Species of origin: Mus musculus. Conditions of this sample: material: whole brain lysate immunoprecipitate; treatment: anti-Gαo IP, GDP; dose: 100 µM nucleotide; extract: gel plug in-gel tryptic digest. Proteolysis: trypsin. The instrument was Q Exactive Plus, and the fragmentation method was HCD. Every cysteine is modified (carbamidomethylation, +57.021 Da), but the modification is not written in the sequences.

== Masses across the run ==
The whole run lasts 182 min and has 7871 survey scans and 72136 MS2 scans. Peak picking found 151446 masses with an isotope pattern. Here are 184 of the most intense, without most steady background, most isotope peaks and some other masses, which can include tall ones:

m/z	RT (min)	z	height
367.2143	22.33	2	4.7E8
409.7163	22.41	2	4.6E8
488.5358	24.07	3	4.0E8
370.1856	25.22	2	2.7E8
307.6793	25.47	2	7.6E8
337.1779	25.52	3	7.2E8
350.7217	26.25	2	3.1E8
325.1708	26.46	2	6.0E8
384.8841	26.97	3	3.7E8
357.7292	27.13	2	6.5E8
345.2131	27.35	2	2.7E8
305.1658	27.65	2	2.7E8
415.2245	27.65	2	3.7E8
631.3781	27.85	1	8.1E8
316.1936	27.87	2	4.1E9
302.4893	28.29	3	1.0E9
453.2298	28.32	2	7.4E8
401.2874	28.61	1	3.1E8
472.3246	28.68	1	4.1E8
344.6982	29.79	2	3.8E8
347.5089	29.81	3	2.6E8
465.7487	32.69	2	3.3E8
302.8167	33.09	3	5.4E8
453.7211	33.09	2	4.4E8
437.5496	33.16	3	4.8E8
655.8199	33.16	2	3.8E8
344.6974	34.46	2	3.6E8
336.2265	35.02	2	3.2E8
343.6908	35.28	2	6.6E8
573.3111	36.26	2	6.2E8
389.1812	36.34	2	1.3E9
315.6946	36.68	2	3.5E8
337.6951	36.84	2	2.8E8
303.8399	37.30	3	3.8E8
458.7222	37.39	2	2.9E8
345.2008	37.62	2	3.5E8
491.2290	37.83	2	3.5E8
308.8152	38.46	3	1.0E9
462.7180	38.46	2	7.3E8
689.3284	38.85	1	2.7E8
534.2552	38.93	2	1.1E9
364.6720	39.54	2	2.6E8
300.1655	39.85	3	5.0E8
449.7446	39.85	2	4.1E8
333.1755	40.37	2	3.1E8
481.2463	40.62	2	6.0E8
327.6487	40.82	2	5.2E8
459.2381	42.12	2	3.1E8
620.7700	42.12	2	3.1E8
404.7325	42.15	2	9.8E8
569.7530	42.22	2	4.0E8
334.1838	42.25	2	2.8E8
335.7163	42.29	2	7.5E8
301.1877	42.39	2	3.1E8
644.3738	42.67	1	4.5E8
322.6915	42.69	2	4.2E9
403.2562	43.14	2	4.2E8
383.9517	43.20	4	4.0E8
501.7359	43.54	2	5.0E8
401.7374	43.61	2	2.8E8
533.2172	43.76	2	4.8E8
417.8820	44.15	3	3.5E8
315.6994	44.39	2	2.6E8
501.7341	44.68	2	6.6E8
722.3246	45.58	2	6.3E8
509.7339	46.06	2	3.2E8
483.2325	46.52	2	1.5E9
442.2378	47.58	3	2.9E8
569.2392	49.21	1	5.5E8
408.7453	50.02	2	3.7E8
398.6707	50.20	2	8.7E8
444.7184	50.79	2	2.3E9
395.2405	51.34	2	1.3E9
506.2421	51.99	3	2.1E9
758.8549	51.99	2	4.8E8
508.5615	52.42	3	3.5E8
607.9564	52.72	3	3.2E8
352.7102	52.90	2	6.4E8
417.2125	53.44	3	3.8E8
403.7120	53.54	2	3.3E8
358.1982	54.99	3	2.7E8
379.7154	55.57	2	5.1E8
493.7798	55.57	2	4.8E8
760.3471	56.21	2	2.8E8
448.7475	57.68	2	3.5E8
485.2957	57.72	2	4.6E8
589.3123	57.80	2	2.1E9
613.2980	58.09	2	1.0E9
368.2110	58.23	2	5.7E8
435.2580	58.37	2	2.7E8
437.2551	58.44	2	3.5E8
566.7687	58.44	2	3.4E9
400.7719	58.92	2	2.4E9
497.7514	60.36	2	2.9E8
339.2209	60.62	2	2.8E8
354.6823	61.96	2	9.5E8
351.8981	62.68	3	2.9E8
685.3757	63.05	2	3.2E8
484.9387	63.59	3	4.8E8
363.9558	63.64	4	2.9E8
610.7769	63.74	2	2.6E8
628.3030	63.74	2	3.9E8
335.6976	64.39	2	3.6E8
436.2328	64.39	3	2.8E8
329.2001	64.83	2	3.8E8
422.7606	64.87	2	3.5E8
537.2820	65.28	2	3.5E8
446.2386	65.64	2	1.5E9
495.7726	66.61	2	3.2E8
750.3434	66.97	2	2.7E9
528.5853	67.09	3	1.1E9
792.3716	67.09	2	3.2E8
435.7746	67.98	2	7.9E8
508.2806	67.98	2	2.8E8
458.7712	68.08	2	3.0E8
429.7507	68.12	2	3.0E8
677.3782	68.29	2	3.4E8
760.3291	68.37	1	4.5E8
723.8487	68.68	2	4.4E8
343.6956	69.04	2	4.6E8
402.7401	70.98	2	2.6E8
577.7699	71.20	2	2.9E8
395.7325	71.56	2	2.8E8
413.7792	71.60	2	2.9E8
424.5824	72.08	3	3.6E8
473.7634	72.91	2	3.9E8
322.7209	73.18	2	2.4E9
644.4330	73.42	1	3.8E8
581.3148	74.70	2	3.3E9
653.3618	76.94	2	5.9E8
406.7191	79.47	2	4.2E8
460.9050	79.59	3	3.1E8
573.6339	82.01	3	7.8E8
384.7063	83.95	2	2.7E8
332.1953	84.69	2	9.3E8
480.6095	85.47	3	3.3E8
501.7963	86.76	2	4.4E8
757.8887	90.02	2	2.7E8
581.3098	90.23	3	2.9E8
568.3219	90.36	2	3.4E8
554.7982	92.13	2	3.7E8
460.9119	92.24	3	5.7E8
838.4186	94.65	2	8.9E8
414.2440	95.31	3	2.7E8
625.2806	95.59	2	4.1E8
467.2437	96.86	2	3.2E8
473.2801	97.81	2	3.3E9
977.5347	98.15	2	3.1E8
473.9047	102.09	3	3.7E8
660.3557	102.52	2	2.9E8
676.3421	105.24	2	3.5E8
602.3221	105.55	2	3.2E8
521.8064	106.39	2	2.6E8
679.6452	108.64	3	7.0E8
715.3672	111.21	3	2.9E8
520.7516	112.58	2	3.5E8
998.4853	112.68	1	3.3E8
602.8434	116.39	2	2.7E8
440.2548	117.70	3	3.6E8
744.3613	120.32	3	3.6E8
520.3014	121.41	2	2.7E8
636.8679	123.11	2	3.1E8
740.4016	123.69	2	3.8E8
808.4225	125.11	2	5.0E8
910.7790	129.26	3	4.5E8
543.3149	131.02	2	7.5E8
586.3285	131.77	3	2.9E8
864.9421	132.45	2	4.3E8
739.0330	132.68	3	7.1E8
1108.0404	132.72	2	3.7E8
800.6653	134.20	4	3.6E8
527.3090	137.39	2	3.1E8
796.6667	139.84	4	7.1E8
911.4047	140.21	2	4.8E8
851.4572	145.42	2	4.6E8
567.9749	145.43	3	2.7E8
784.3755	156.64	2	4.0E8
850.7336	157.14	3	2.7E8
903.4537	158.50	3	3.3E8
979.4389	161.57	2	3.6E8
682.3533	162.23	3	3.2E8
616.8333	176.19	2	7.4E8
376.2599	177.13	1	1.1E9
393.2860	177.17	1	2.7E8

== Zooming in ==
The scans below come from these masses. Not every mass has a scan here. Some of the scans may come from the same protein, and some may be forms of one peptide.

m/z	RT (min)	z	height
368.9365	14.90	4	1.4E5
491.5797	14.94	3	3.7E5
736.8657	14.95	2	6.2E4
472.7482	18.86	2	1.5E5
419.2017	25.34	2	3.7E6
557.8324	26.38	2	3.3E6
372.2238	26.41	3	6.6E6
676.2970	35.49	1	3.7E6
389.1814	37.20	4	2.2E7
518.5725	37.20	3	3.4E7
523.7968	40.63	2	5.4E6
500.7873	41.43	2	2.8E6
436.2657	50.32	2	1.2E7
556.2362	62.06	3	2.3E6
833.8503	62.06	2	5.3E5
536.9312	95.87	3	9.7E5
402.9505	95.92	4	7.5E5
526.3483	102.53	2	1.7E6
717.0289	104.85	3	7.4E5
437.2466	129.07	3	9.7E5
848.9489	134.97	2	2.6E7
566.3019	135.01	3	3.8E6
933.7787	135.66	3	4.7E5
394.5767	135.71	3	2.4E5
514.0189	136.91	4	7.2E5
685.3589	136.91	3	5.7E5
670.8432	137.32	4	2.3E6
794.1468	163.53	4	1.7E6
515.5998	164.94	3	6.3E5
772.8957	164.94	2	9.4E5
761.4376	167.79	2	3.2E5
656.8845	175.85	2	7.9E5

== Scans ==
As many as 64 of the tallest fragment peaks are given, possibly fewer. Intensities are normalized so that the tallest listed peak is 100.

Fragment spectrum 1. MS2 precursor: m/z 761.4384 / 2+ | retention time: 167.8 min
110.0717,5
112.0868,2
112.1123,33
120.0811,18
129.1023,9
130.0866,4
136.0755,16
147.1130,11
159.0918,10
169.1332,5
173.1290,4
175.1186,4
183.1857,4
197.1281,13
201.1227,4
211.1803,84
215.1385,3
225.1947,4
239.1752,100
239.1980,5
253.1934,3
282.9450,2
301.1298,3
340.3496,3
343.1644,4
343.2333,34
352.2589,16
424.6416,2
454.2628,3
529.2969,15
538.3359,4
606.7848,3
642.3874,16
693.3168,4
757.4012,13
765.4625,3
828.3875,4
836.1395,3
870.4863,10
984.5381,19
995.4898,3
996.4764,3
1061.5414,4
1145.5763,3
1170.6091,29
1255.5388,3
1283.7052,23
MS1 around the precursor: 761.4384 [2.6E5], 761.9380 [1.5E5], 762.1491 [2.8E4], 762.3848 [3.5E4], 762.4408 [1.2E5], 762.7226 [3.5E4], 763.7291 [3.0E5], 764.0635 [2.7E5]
ID: [Delta:H(2)C(2)]-VLIWNLDIGEPVK (moderate, 80%)
Protein: Coronin-2B (Coro2b, Q8BH44), if the peptide is right
Assignments: 147.11 y1, 343.23 y3, 529.30 y5, 642.39 y6, 757.40 y7, 870.49 y8, 984.54 y9, 1170.61 y10, 1283.71 y11, 239.18 b2, 352.26 b3, 538.34 b4, 765.46 b6, 129.10 y1-H2O, 130.09 y1-NH3, 454.26 y4-H2O, 211.18 a2, 169.13 internal PV-CO, 197.13 internal PV, 301.13 internal WN, 159.09 imm(W)

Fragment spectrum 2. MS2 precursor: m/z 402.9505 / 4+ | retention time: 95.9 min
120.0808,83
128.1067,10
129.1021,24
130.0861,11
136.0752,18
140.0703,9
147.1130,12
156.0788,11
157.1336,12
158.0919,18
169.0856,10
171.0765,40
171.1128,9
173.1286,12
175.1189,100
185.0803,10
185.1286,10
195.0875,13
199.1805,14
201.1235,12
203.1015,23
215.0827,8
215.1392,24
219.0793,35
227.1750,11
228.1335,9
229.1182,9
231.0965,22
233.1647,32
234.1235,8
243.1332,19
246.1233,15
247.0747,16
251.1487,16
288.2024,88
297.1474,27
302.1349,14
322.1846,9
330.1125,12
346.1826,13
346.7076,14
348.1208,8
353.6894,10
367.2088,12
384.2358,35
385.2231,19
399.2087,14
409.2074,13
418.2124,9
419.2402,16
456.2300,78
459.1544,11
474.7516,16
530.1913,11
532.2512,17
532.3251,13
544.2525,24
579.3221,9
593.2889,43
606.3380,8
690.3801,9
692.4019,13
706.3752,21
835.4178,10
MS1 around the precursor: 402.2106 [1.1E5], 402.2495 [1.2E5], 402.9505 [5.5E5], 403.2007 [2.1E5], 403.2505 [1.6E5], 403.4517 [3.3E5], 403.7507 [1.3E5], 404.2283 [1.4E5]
ID: N[Deamidated]MTEALLELHGHSR (very strong, 98%)
Protein: Coronin-2B (Coro2b, Q8BH44)
Assignments: 175.12 y1, 399.21 y3, 456.23 y4, 593.29 y5, 297.15 y5^2, 706.38 y6, 353.69 y6^2, 835.42 y7, 418.21 y7^2, 474.75 y8^2, 247.07 b2, 348.12 b3, 158.09 y1-NH3, 409.21 y7-H2O^2, 330.11 b3-H2O, 459.15 b4-H2O, 530.19 b5-H2O, 219.08 a2, 302.13 internal TEA

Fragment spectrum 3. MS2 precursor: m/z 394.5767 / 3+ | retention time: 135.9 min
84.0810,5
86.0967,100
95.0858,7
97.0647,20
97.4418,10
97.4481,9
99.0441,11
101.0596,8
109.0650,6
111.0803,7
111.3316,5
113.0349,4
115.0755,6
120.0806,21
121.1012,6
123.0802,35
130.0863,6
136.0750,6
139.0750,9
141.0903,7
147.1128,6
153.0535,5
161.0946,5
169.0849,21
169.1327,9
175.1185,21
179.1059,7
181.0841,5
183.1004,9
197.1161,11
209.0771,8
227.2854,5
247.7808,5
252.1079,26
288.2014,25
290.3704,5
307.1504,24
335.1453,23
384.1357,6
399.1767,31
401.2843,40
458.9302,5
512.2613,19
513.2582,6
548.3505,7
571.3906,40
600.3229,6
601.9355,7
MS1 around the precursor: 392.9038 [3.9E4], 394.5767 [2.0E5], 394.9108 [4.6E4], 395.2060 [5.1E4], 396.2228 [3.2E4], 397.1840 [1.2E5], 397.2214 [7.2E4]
ID: NHFLVGLLLR (very strong, 99%)
Protein: Dedicator of cytokinesis protein 9 (Dock9, Q8BIK4)
Assignments: 175.12 y1, 288.20 y2, 401.28 y3, 571.39 y5, 252.11 b2, 399.18 b3, 512.26 b4, 86.10 imm(L/I), 120.08 imm(F)

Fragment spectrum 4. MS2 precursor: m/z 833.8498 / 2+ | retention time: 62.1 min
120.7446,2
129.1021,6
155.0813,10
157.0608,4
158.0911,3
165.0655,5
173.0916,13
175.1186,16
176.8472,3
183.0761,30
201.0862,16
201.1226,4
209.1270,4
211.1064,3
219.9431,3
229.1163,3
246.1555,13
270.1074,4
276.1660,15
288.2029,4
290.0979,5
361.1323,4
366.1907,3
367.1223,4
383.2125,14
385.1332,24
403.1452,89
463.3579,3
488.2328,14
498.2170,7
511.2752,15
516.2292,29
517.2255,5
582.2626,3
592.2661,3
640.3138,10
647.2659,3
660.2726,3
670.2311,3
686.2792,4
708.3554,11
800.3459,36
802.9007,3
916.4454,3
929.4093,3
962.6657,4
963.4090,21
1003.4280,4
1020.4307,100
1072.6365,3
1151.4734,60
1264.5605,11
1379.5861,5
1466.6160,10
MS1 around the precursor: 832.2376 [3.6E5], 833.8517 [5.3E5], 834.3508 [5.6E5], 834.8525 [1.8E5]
ID: [Acetyl]-ASSDLMGYCEQHAR (strong, 90%)
Protein: Guanine nucleotide-binding protein G(I)/G(S)/G(O) subunit gamma-7 (Gng7, Q61016)
Assignments: 175.12 y1, 246.16 y2, 383.21 y3, 511.28 y4, 640.31 y5, 800.35 y6, 963.41 y7, 1020.43 y8, 1151.47 y9, 1264.56 y10, 1379.59 y11, 1466.62 y12, 201.09 b2, 403.15 b4, 516.23 b5, 647.27 b6, 158.09 y1-NH3, 366.19 y3-NH3, 183.08 b2-H2O, 270.11 b3-H2O, 385.13 b4-H2O, 498.22 b5-H2O, 686.28 b7-H2O, 173.09 a2, 488.23 a5, 201.12 internal DL-CO, 229.12 internal DL, 290.10 internal SSD

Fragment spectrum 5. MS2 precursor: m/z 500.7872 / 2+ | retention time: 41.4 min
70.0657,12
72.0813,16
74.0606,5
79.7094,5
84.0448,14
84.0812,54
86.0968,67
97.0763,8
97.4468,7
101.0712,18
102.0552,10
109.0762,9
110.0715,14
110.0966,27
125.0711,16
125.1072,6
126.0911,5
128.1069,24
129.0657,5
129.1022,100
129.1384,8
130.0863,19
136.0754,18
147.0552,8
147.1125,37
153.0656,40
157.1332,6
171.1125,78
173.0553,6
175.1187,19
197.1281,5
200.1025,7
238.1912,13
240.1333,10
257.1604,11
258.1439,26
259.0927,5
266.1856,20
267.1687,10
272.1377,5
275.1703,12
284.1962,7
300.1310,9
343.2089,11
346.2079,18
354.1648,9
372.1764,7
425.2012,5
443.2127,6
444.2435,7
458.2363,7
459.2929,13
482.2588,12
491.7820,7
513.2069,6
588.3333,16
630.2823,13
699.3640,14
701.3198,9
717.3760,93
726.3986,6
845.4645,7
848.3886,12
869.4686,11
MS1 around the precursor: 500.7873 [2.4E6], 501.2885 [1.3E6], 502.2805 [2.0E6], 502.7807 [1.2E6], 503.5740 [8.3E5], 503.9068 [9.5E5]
ID: [Acetyl]-LKEELAQK (moderate, 80%); or LK[Acetyl]EELAQK (very weak, 5%)
Protein: Coronin-2B (Coro2b, Q8BH44)
Assignments for the first candidate: 147.11 y1, 275.17 y2, 346.21 y3, 459.29 y4, 588.33 y5, 717.38 y6, 845.46 y7, 284.20 b2, 726.40 b6, 129.10 y1-H2O, 130.09 y1-NH3, 257.16 y2-H2O, 258.14 y2-NH3, 699.36 y6-H2O, 266.19 b2-H2O, 267.17 b2-NH3, 128.11 a1, 491.78 precursor-H2O^2, 354.16 internal EEL-H2O, 372.18 internal EEL, 443.21 internal EELA, 84.04 imm(E-H2O), 84.08 imm(K-NH3), 86.10 imm(L/I), 101.07 imm(Q), 102.06 imm(E)

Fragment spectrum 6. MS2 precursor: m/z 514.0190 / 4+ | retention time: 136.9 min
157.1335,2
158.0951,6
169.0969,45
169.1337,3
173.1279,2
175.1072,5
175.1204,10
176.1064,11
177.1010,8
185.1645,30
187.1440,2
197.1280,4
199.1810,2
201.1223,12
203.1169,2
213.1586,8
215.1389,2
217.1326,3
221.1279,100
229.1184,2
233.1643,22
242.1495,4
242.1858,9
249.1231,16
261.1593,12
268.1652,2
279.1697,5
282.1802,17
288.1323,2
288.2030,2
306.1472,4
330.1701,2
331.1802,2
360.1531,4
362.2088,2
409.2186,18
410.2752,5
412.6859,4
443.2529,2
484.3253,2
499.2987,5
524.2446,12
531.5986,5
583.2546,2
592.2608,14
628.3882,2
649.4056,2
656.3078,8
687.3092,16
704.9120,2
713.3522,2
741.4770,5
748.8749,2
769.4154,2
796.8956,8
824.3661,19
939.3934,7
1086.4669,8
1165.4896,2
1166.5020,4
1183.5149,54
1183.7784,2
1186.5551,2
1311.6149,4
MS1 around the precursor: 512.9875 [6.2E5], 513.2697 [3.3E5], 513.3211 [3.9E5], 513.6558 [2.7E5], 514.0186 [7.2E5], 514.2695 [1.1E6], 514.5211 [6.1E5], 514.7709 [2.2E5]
ID: TFIVPAIKPFDHYDFSR (very strong, 99%)
Protein: Calmodulin-regulated spectrin-associated protein 2 (Camsap2, Q8C1B1)
Assignments: 175.12 y1, 409.22 y3, 524.24 y4, 687.31 y5, 824.37 y6, 412.69 y6^2, 939.39 y7, 1086.47 y8, 1183.51 y9, 592.26 y9^2, 1311.61 y10, 656.31 y10^2, 796.90 y13^2, 531.60 y13^3, 249.12 b2, 362.21 b3, 583.25 y9-H2O^2, 221.13 a2, 169.10 internal PA, 169.13 internal VP-CO, 185.16 internal IV-CO, 197.13 internal VP, 213.16 internal IV, 233.16 internal FI-CO, 242.19 internal IK, 261.16 internal FI, 268.17 internal VPA, 282.18 internal PAI, 360.15 internal PFD, 410.28 internal PAIK

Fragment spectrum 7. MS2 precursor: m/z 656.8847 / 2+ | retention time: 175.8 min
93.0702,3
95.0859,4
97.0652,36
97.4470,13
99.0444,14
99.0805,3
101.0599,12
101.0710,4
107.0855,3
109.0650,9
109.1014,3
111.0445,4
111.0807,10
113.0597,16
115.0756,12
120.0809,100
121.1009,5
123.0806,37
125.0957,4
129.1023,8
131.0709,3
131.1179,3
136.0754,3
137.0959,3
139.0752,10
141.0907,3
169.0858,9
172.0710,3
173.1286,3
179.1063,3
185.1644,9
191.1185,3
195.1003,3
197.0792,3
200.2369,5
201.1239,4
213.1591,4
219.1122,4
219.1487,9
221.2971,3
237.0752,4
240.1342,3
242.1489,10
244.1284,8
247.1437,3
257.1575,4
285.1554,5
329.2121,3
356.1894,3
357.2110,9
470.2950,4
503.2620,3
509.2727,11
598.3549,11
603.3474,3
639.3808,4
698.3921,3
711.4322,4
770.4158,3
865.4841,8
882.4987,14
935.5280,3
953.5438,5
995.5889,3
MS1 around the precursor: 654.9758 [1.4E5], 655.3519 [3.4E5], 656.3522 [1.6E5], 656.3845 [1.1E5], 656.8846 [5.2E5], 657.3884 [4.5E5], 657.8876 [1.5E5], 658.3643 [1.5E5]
ID: unknown

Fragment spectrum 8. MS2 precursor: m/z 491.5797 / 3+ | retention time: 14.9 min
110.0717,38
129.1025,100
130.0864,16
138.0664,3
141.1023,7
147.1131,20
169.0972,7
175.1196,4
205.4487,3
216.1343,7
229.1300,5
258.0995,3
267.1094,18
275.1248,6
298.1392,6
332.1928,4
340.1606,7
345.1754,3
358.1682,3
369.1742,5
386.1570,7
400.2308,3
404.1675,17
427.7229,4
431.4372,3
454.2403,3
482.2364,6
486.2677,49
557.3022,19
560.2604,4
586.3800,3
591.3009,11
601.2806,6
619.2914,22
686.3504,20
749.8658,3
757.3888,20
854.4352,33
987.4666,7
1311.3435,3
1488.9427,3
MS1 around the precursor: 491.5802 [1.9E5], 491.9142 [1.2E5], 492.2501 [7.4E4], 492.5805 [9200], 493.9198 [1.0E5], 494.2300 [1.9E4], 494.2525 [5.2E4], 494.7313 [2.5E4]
ID: SKEHHPAEAPGGQK (very strong, 99%)
Protein: Calmodulin-regulated spectrin-associated protein 2 (Camsap2, Q8C1B1)
Assignments: 147.11 y1, 332.19 y3, 486.27 y5, 557.30 y6, 686.35 y7, 757.39 y8, 854.44 y9, 427.72 y9^2, 216.13 b2, 345.18 b3, 482.24 b4, 619.29 b5, 987.47 b9, 129.10 y1-H2O, 130.09 y1-NH3, 601.28 b5-H2O, 454.24 a4, 591.30 a5, 141.10 internal PA-CO, 169.10 internal PA, 267.11 internal EH, 275.12 internal HH, 298.14 internal PAE, 340.16 internal PGGQ, 369.17 internal PAEA, 386.16 internal EHH-H2O, 404.17 internal EHH, 110.07 imm(H)

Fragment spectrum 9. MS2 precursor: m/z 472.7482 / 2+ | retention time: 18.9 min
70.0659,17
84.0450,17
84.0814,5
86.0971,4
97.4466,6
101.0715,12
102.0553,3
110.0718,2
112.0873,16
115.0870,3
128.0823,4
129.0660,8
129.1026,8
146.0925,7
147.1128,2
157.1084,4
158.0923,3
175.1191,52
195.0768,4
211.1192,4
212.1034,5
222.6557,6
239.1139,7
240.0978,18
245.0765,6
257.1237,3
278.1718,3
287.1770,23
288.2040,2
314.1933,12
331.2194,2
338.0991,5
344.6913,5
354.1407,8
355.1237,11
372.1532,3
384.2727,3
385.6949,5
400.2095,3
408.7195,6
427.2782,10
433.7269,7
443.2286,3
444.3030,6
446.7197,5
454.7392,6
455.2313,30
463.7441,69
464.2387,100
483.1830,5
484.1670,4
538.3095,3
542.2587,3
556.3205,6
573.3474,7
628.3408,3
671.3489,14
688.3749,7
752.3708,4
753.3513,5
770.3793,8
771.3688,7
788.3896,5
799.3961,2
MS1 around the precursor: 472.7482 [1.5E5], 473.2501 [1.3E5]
ID: QQDEIRR (very strong, 99%)
Protein: Coronin-2B (Coro2b, Q8BH44)
Assignments: 175.12 y1, 331.22 y2, 444.30 y3, 573.35 y4, 287.18 y4^2, 688.37 y5, 344.69 y5^2, 408.72 y6^2, 257.12 b2, 372.15 b3, 770.38 b6, 385.69 b6^2, 157.11 y1-H2O, 158.09 y1-NH3, 314.19 y2-NH3, 427.28 y3-NH3, 556.32 y4-NH3, 278.17 y4-H2O^2, 671.35 y5-NH3, 400.21 y6-NH3^2, 239.11 b2-H2O, 240.10 b2-NH3, 354.14 b3-H2O, 355.12 b3-NH3, 483.18 b4-H2O, 484.17 b4-NH3, 752.37 b6-H2O, 753.35 b6-NH3, 101.07 a1, 463.74 precursor-H2O^2, 464.24 precursor-NH3^2, 245.08 internal DE, 84.05 imm(E-H2O), 86.10 imm(L/I), 102.06 imm(E), 112.09 imm(R-NH3)

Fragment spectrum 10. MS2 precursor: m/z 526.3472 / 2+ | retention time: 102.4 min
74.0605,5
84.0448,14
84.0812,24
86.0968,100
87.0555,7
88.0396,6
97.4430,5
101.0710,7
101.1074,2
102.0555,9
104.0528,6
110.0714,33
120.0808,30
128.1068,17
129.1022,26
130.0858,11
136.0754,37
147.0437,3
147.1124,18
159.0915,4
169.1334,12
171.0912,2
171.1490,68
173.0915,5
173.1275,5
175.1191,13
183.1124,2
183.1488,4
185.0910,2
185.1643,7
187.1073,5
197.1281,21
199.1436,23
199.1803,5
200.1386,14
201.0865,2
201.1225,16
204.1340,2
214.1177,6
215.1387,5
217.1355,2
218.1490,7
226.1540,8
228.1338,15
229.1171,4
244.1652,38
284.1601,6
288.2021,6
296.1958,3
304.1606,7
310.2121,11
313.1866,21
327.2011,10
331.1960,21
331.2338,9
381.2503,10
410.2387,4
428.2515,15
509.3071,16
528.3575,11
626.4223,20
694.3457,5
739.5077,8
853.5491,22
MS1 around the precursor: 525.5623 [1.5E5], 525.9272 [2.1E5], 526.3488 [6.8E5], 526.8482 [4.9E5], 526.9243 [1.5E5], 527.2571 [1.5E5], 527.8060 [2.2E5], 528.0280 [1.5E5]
ID: VVNIVPVIAK (very strong, 99%)
Protein: Septin-9 (Septin9, Q80UG5)
Assignments: 147.11 y1, 218.15 y2, 331.23 y3, 626.42 y6, 739.51 y7, 853.55 y8, 199.14 b2, 313.19 b3, 129.10 y1-H2O, 130.09 y1-NH3, 200.14 y2-H2O, 201.12 y2-NH3, 171.15 a2, 296.20 internal VPV, 310.21 internal IVP, 327.20 internal VNI, 381.25 internal PVIA, 84.08 imm(K-NH3), 86.10 imm(L/I), 87.06 imm(N), 101.11 imm(K)

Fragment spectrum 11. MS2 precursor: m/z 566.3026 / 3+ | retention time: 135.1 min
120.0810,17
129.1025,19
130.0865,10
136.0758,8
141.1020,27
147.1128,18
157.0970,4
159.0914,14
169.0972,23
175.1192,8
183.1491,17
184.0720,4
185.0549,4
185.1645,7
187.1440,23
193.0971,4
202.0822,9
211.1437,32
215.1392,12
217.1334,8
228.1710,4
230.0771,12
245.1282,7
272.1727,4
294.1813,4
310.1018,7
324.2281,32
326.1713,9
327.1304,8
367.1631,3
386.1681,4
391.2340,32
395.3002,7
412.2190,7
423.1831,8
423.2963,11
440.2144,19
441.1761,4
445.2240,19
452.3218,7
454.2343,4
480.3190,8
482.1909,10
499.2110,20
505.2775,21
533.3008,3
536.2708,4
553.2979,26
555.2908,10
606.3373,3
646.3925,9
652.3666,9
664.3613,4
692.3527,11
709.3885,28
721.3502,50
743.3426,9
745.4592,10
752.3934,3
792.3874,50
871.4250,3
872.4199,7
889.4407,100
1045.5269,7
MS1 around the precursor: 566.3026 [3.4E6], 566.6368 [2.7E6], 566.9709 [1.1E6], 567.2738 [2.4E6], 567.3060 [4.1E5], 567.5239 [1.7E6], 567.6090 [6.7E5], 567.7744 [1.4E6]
ID: NDPLLVGVPASENPFK (very strong, 99%)
Protein: Guanine nucleotide-binding protein G(I)/G(S)/G(O) subunit gamma-7 (Gng7, Q61016)
Assignments: 147.11 y1, 294.18 y2, 391.23 y3, 505.28 y4, 721.35 y6, 792.39 y7, 889.44 y8, 445.22 y8^2, 1045.53 y10, 230.08 b2, 327.13 b3, 440.21 b4, 553.30 b5, 652.37 b6, 709.39 b7, 129.10 y1-H2O, 130.09 y1-NH3, 871.43 y8-H2O, 872.42 y8-NH3, 310.10 b3-NH3, 423.18 b4-NH3, 536.27 b5-NH3, 202.08 a2, 412.22 a4, 141.10 internal PA-CO, 157.10 internal VG, 169.10 internal PA, 183.15 internal PL-CO, 211.14 internal PL, 217.13 internal PF-CO, 245.13 internal PF, 324.23 internal PLL, 326.17 internal DPL, 423.30 internal PLLV, 480.32 internal PLLVG, 499.21 internal PASEN, 120.08 imm(F)

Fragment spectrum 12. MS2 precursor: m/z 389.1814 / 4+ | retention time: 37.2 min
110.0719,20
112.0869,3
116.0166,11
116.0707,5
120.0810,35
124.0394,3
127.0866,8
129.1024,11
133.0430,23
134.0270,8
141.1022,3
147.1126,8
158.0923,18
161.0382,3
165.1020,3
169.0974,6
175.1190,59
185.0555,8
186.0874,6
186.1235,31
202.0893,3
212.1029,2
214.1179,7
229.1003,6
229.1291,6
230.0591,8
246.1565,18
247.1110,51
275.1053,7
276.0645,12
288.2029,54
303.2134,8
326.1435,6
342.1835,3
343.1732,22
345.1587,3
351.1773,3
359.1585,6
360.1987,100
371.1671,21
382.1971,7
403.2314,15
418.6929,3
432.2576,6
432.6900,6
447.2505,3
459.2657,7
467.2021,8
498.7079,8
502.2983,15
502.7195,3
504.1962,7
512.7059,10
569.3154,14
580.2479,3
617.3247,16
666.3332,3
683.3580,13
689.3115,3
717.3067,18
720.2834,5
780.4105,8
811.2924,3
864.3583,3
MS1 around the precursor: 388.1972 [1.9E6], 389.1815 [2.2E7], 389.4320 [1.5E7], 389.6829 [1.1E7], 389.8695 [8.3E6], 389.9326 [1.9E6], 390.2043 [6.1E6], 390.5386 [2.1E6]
ID: NVHDNHFCAVNAR (very strong, 99%)
Protein: Coronin-2B (Coro2b, Q8BH44)
Assignments: 175.12 y1, 246.16 y2, 360.20 y3, 459.27 y4, 214.12 b2, 351.18 b3, 580.25 b5, 717.31 b6, 359.16 b6^2, 432.69 b7^2, 512.71 b8^2, 158.09 y1-NH3, 229.13 y2-NH3, 343.17 y3-NH3, 504.20 b8-NH3^2, 186.12 a2, 689.31 a6, 186.09 internal NA, 110.07 imm(H), 112.09 imm(R-NH3), 120.08 imm(F), 133.04 imm(C(cam))

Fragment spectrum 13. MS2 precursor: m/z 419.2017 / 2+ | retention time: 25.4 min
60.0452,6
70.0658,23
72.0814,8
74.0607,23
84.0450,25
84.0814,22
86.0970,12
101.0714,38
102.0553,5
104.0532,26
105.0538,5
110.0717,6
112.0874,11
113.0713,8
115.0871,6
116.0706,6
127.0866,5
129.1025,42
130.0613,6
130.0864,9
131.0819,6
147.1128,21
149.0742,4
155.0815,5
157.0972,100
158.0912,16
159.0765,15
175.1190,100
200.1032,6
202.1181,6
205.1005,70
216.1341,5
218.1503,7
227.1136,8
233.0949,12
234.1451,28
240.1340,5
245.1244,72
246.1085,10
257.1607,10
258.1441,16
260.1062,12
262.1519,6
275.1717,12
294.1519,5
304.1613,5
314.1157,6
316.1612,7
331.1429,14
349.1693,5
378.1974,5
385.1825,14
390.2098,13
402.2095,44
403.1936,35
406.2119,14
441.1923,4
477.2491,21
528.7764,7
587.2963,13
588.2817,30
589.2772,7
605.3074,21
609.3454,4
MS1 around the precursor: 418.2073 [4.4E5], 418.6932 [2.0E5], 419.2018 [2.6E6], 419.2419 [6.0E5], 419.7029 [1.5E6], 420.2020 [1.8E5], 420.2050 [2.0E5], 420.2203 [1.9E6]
ID: TMQAMQK (very strong, 99%)
Protein: Alpha-actinin-2 (Actn2, Q9JI91)
Assignments: 147.11 y1, 275.17 y2, 406.21 y3, 477.25 y4, 605.31 y5, 233.09 b2, 129.10 y1-H2O, 130.09 y1-NH3, 257.16 y2-H2O, 258.14 y2-NH3, 588.28 y5-NH3, 74.06 a1, 205.10 a2, 331.14 internal MQA, 84.05 imm(Q-NH3), 84.08 imm(K-NH3), 101.07 imm(Q), 104.05 imm(M)

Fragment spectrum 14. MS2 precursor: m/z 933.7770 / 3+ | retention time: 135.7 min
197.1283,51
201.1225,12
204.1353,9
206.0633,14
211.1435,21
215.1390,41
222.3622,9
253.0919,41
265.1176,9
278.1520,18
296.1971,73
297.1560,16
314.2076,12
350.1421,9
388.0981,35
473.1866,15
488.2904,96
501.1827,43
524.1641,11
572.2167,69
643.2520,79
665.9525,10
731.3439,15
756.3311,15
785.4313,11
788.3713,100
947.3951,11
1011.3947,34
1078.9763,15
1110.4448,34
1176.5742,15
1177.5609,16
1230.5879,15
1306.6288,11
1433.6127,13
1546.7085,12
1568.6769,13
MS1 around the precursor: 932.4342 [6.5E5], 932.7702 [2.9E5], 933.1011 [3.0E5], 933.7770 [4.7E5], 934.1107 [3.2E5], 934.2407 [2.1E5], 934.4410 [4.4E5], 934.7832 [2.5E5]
ID: LTVIDTPGFGDHINNENCWQPIMK (strong, 90%)
Protein: Septin-9 (Septin9, Q80UG5)
Assignments: 278.15 y2, 488.29 y4, 1433.61 y11, 1546.71 y12, 1078.98 y18^2, 215.14 b2, 314.21 b3, 197.13 b2-H2O, 296.20 b3-H2O

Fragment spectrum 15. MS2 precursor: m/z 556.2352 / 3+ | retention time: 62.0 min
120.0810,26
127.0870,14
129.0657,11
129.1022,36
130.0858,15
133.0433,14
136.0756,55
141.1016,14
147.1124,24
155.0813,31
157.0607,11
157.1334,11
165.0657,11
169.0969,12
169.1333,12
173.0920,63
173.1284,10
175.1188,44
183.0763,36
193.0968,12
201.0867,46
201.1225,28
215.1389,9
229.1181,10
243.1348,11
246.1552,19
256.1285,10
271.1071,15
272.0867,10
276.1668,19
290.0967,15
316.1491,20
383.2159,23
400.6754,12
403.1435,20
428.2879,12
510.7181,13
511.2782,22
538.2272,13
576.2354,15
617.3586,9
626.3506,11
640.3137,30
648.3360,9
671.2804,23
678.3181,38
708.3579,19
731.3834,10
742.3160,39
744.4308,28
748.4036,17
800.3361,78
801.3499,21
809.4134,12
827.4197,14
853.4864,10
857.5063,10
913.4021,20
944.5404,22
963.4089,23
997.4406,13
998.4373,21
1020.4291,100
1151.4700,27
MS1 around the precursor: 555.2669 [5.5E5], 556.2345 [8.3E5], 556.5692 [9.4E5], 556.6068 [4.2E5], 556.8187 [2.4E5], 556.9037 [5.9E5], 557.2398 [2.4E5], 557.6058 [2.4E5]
Same neutral mass as scan 4, at another charge and at about the same time. Shared peaks include that scan's b4, y1, y2, y3, y5, y7, y8 and y9.
ID: [Acetyl]-ASSDLMGYCEQHAR (strong, 85%)
Protein: Guanine nucleotide-binding protein G(I)/G(S)/G(O) subunit gamma-7 (Gng7, Q61016)
Assignments: 175.12 y1, 246.16 y2, 383.22 y3, 640.31 y5, 400.68 y6^2, 963.41 y7, 1020.43 y8, 510.72 y8^2, 1151.47 y9, 576.24 y9^2, 201.09 b2, 403.14 b4, 183.08 b2-H2O, 173.09 a2, 201.12 internal DL-CO, 229.12 internal DL, 272.09 internal SSD-H2O, 290.10 internal SSD, 316.15 internal SDL, 133.04 imm(C(cam)), 136.08 imm(Y)

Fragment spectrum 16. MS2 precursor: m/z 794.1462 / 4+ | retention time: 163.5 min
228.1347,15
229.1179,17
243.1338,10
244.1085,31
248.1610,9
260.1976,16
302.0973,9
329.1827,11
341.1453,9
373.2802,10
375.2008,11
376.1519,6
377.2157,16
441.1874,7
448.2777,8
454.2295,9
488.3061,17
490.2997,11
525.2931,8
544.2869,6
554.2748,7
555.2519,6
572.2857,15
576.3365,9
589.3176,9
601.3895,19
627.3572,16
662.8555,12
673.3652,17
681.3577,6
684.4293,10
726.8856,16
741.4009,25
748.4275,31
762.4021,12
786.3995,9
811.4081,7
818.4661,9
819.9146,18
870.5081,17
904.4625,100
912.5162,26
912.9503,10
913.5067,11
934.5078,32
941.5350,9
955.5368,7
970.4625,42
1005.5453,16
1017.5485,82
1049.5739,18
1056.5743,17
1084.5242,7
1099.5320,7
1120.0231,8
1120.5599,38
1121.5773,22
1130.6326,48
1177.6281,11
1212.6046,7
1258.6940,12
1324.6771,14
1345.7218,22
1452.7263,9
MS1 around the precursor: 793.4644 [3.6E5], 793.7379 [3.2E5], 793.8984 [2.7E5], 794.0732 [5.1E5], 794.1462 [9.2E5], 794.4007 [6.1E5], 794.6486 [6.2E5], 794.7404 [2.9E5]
ID: unidentified

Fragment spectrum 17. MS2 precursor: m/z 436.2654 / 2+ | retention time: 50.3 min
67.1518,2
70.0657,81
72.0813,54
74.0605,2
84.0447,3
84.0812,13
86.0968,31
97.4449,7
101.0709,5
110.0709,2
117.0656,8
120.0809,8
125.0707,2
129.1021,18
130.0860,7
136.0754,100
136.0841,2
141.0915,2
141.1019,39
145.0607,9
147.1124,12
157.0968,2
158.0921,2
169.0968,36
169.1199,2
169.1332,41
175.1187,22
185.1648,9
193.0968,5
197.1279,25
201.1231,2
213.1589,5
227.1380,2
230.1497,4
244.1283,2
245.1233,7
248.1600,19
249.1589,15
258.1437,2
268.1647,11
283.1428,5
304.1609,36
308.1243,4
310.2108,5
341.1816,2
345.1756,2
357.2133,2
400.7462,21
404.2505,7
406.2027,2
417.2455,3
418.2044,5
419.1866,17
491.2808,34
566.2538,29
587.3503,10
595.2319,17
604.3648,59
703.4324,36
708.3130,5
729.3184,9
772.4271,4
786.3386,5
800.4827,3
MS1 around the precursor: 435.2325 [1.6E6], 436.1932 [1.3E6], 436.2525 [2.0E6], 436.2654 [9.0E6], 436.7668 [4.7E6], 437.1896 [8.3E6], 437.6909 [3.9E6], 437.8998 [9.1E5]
ID: APVISGVTK (very strong, 99%)
Protein: Tubulin polymerization-promoting protein (Tppp, Q7TQD2)
Assignments: 147.11 y1, 248.16 y2, 404.25 y4, 491.28 y5, 604.36 y6, 703.43 y7, 800.48 y8, 400.75 y8^2, 169.10 b2, 268.16 b3, 129.10 y1-H2O, 130.09 y1-NH3, 230.15 y2-H2O, 141.10 a2, 117.07 internal SG-CO, 145.06 internal SG, 157.10 internal GV, 169.13 internal PV-CO, 185.16 internal VI-CO, 197.13 internal PV, 201.12 internal IS, 213.16 internal VI, 244.13 internal SGV, 258.14 internal ISG, 310.21 internal PVI, 345.18 internal SGVT, 357.21 internal VISG, 70.07 imm(P), 72.08 imm(V), 74.06 imm(T), 84.08 imm(K-NH3), 86.10 imm(L/I)

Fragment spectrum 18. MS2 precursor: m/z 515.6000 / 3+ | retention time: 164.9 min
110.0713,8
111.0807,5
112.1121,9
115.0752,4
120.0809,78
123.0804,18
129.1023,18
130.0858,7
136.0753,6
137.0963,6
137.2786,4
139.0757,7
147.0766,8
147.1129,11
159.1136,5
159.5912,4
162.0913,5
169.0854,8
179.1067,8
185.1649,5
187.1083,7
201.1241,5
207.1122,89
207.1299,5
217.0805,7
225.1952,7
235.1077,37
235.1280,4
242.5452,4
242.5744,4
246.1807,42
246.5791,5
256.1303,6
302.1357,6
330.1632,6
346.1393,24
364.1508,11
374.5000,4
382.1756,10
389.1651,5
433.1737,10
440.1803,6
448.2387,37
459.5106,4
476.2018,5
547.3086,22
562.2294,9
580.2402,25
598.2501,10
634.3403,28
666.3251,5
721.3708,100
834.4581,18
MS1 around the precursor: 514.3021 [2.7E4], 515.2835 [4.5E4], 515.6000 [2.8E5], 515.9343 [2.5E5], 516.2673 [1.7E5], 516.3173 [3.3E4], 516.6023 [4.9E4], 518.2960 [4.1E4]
ID: SFFSEIISSVSDVK (very strong, 99%)
Protein: Serine/threonine-protein phosphatase 2A 55 kDa regulatory subunit B gamma isoform (Ppp2r2c, Q8BG02)
Assignments: 147.11 y1, 246.18 y2, 448.24 y4, 547.31 y5, 634.34 y6, 721.37 y7, 834.46 y8, 235.11 b2, 382.18 b3, 598.25 b5, 129.10 y1-H2O, 130.09 y1-NH3, 580.24 b5-H2O, 207.11 a2, 159.11 internal SV-CO, 187.11 internal SV, 201.12 internal IS, 217.08 internal SE, 302.14 internal VSD, 330.16 internal SEI, 346.14 internal FSE-H2O, 364.15 internal FSE, 389.17 internal SVSD, 120.08 imm(F)

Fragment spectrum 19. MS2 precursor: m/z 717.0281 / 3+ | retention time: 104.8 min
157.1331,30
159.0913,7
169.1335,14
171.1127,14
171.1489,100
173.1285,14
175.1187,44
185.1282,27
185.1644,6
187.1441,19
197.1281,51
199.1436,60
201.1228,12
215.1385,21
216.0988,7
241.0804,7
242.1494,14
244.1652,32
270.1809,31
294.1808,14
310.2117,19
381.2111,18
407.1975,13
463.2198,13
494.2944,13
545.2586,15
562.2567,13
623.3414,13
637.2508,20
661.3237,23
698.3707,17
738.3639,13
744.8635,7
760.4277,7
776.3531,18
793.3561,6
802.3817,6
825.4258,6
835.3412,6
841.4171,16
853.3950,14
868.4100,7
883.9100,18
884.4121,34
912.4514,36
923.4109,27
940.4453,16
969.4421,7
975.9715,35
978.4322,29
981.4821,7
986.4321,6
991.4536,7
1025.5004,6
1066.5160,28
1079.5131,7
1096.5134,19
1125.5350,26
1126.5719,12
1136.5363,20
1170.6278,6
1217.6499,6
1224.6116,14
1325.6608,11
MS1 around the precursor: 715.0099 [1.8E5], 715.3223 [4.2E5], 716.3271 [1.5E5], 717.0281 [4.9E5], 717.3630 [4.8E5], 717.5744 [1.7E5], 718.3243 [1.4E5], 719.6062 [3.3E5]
ID: VVAIYDYTKDKDDELSFK (very strong, 99%)
Protein: Abl interactor 1 (Abi1, Q8CBW3)
Assignments: 294.18 y2, 381.21 y3, 494.29 y4, 623.34 y5, 738.36 y6, 853.40 y7, 981.48 y8, 1096.51 y9, 1224.61 y10, 1325.66 y11, 744.86 y12^2, 802.38 y13^2, 883.91 y14^2, 940.45 y15^2, 975.97 y16^2, 1025.50 y17^2, 199.14 b2, 270.18 b3, 171.15 a2, 463.22 internal AIYD, 884.41 y14^2+i

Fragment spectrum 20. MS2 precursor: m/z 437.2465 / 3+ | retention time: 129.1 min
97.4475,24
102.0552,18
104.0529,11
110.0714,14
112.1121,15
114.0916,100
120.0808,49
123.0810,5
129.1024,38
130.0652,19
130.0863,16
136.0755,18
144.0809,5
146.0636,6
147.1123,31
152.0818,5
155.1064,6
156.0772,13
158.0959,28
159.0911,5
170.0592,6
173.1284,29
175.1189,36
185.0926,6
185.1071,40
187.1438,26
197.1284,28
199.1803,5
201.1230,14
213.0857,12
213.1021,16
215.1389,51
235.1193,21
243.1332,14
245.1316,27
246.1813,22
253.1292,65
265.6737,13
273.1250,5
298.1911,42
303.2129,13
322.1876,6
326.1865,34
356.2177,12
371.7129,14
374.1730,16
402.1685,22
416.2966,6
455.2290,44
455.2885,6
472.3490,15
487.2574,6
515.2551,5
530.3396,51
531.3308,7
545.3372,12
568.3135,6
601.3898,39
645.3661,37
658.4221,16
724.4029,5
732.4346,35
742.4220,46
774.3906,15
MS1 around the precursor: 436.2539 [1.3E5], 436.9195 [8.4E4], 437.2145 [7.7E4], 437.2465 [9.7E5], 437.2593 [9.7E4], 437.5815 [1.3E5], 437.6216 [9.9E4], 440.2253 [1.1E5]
ID: [Delta:H(2)C(2)]-IWEIPDGGLKR (strong, 85%)
Protein: Coronin-2B (Coro2b, Q8BH44)
Assignments: 175.12 y1, 303.21 y2, 416.30 y3, 530.34 y5, 265.67 y5^2, 645.37 y6, 742.42 y7, 371.71 y7^2, 326.19 b2, 455.23 b3, 568.31 b4, 724.40 y7-H2O, 112.11 a1, 298.19 a2, 102.06 imm(E), 159.09 imm(W)

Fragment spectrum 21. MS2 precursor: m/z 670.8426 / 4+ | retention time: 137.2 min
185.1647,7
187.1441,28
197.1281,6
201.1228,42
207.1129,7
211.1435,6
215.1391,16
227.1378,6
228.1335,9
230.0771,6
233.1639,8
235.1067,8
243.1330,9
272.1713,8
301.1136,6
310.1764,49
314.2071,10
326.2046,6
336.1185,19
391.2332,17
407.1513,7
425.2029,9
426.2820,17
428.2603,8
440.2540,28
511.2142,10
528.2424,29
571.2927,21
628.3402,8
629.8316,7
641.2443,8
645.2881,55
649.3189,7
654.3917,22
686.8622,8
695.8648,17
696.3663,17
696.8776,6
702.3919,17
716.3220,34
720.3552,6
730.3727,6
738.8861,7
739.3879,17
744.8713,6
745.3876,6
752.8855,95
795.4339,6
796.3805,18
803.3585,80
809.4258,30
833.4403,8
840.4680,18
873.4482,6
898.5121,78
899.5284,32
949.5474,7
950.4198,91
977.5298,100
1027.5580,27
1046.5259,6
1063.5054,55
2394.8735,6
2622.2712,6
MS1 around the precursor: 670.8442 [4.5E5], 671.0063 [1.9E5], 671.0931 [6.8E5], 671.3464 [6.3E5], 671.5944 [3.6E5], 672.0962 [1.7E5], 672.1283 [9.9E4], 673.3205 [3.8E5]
ID: RVGLVEWHPTTNNILFSAGYDYK (very strong, 99%)
Protein: Coronin-2B (Coro2b, Q8BH44)
Assignments: 310.18 y2, 425.20 y3, 645.29 y5, 716.32 y6, 803.36 y7, 950.42 y8, 1063.51 y9, 426.28 b4, 654.39 b6, 840.47 b7, 977.53 b8, 695.86 b12^2, 752.89 b13^2, 809.43 b14^2, 629.83 b11-H2O^2, 686.86 b12-H2O^2, 207.11 internal FS-CO, 228.13 internal NI, 235.11 internal FS, 336.12 internal GYD, 528.24 internal PTTNN, 696.37 b12^2+i
Likely co-fragmented peptide: SLIEPVSMIVPR (2+), giving 201.12 b2, 272.17 y2, 314.21 b3, 702.39 y6, 898.51 y8, 1027.56 y9

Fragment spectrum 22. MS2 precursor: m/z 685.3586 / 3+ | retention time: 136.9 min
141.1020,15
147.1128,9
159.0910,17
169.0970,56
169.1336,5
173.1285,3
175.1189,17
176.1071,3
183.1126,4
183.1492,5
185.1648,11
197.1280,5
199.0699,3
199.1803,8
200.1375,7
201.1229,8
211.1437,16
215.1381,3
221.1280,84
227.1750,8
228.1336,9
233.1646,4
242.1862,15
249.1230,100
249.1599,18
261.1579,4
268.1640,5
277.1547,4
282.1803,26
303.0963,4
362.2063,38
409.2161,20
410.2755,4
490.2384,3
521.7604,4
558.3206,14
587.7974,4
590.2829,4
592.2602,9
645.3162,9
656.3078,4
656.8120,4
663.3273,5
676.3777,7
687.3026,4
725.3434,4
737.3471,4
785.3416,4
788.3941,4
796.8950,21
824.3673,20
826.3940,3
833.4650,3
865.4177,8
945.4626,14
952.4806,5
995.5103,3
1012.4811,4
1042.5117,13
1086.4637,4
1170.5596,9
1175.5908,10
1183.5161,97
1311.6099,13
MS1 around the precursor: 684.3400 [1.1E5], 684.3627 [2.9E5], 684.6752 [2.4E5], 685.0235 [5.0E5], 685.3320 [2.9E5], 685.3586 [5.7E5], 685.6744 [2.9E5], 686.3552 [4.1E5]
ID: TFIVPAIKPFDHYDFSR isolated at M+1 (very strong, 99%)
Protein: Calmodulin-regulated spectrin-associated protein 2 (Camsap2, Q8C1B1)
Assignments: 175.12 y1, 409.22 y3, 687.30 y5, 824.37 y6, 1086.46 y8, 1183.52 y9, 592.26 y9^2, 1311.61 y10, 656.31 y10^2, 796.90 y13^2, 249.12 b2, 362.21 b3, 221.13 a2, 141.10 internal PA-CO, 169.10 internal PA, 169.13 internal VP-CO, 197.13 internal VP, 233.16 internal FI-CO, 242.19 internal IK, 261.16 internal FI, 268.16 internal VPA, 282.18 internal PAI, 410.28 internal PAIK, 656.81 y10^2+i

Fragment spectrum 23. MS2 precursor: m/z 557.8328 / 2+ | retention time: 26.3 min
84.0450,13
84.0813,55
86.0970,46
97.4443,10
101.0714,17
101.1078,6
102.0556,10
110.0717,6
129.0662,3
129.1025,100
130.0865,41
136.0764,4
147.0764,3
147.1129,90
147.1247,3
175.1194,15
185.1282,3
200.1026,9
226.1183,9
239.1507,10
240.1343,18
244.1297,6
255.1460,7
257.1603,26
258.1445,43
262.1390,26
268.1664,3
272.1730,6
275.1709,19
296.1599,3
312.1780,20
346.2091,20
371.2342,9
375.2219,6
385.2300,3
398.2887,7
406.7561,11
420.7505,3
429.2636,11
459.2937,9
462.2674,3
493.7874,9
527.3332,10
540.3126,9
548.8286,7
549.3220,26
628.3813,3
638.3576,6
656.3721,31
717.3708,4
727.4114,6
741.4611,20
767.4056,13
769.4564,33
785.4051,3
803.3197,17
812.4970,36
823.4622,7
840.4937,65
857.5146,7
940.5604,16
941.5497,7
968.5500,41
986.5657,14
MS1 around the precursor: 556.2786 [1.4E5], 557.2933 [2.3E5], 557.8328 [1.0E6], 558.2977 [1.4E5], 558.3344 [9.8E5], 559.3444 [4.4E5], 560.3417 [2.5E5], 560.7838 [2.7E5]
ID: RLKEELAQK (very strong, 99%)
Protein: Coronin-2B (Coro2b, Q8BH44)
Assignments: 147.11 y1, 275.17 y2, 346.21 y3, 459.29 y4, 717.37 y6, 398.29 b3, 527.33 b4, 656.37 b5, 769.46 b6, 385.23 b6^2, 840.49 b7, 420.75 b7^2, 968.55 b8, 129.10 y1-H2O, 130.09 y1-NH3, 257.16 y2-H2O, 258.14 y2-NH3, 638.36 b5-H2O, 823.46 b7-NH3, 628.38 a5, 741.46 a6, 812.50 a7, 940.56 a8, 548.83 precursor-H2O^2, 549.32 precursor-NH3^2, 185.13 internal LA, 200.10 internal AQ, 84.05 imm(E-H2O), 84.08 imm(K-NH3), 86.10 imm(L/I), 101.07 imm(Q), 101.11 imm(K), 102.06 imm(E)

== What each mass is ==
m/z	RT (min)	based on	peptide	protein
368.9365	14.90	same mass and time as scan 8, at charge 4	SKEHHPAEAPGGQK	Camsap2
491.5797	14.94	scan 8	SKEHHPAEAPGGQK	Camsap2
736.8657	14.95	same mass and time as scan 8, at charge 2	SKEHHPAEAPGGQK	Camsap2
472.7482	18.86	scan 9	QQDEIRR	Coro2b
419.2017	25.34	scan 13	TMQAMQK	Actn2
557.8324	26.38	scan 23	RLKEELAQK	Coro2b
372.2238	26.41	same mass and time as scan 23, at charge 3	RLKEELAQK	Coro2b
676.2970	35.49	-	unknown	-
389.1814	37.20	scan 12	NVHDNHFCAVNAR	Coro2b
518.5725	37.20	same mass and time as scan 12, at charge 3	NVHDNHFCAVNAR	Coro2b
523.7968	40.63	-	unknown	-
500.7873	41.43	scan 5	[Acetyl]-LKEELAQK (site uncertain)	Coro2b
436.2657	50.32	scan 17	APVISGVTK	Tppp
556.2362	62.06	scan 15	[Acetyl]-ASSDLMGYCEQHAR	Gng7
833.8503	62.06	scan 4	[Acetyl]-ASSDLMGYCEQHAR	Gng7
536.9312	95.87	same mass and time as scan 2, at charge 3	N[Deamidated]MTEALLELHGHSR	Coro2b
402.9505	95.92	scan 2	N[Deamidated]MTEALLELHGHSR	Coro2b
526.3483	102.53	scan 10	VVNIVPVIAK	Septin9
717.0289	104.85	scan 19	VVAIYDYTKDKDDELSFK	Abi1
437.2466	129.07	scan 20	[Delta:H(2)C(2)]-IWEIPDGGLKR	Coro2b
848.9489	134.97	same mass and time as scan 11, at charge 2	NDPLLVGVPASENPFK	Gng7
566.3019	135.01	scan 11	NDPLLVGVPASENPFK	Gng7
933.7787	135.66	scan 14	LTVIDTPGFGDHINNENCWQPIMK	Septin9
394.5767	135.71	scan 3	NHFLVGLLLR	Dock9
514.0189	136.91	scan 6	TFIVPAIKPFDHYDFSR	Camsap2
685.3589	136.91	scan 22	TFIVPAIKPFDHYDFSR isolated at M+1	Camsap2
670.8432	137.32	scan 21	RVGLVEWHPTTNNILFSAGYDYK	Coro2b
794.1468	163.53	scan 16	unknown	-
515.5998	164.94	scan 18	SFFSEIISSVSDVK	Ppp2r2c
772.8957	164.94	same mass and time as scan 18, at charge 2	SFFSEIISSVSDVK	Ppp2r2c
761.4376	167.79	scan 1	[Delta:H(2)C(2)]-VLIWNLDIGEPVK (uncertain)	Coro2b, if the peptide is right
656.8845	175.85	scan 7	unknown	-

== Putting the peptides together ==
- Scans 2, 5, 9, 12, 20, 21 and 23: 7 peptides of Coronin-2B (Coro2b, Q8BH44). These scans cover residues 39-51, 114-161 and 445-459 of its 480 residues. Scan 1 may belong here too.
- Scans 4, 11 and 15: 2 peptides of Guanine nucleotide-binding protein G(I)/G(S)/G(O) subunit gamma-7 (Gng7, Q61016). These scans cover residues 31-60 of its 68 residues.
- Scans 6, 8 and 22: 2 peptides of Calmodulin-regulated spectrin-associated protein 2 (Camsap2, Q8C1B1). These scans cover residues 13-29 and 202-215 of its 1461 residues.
- Scans 10 and 14: 2 peptides of Septin-9 (Septin9, Q80UG5). These scans cover residues 356-379 and 434-443 of its 583 residues.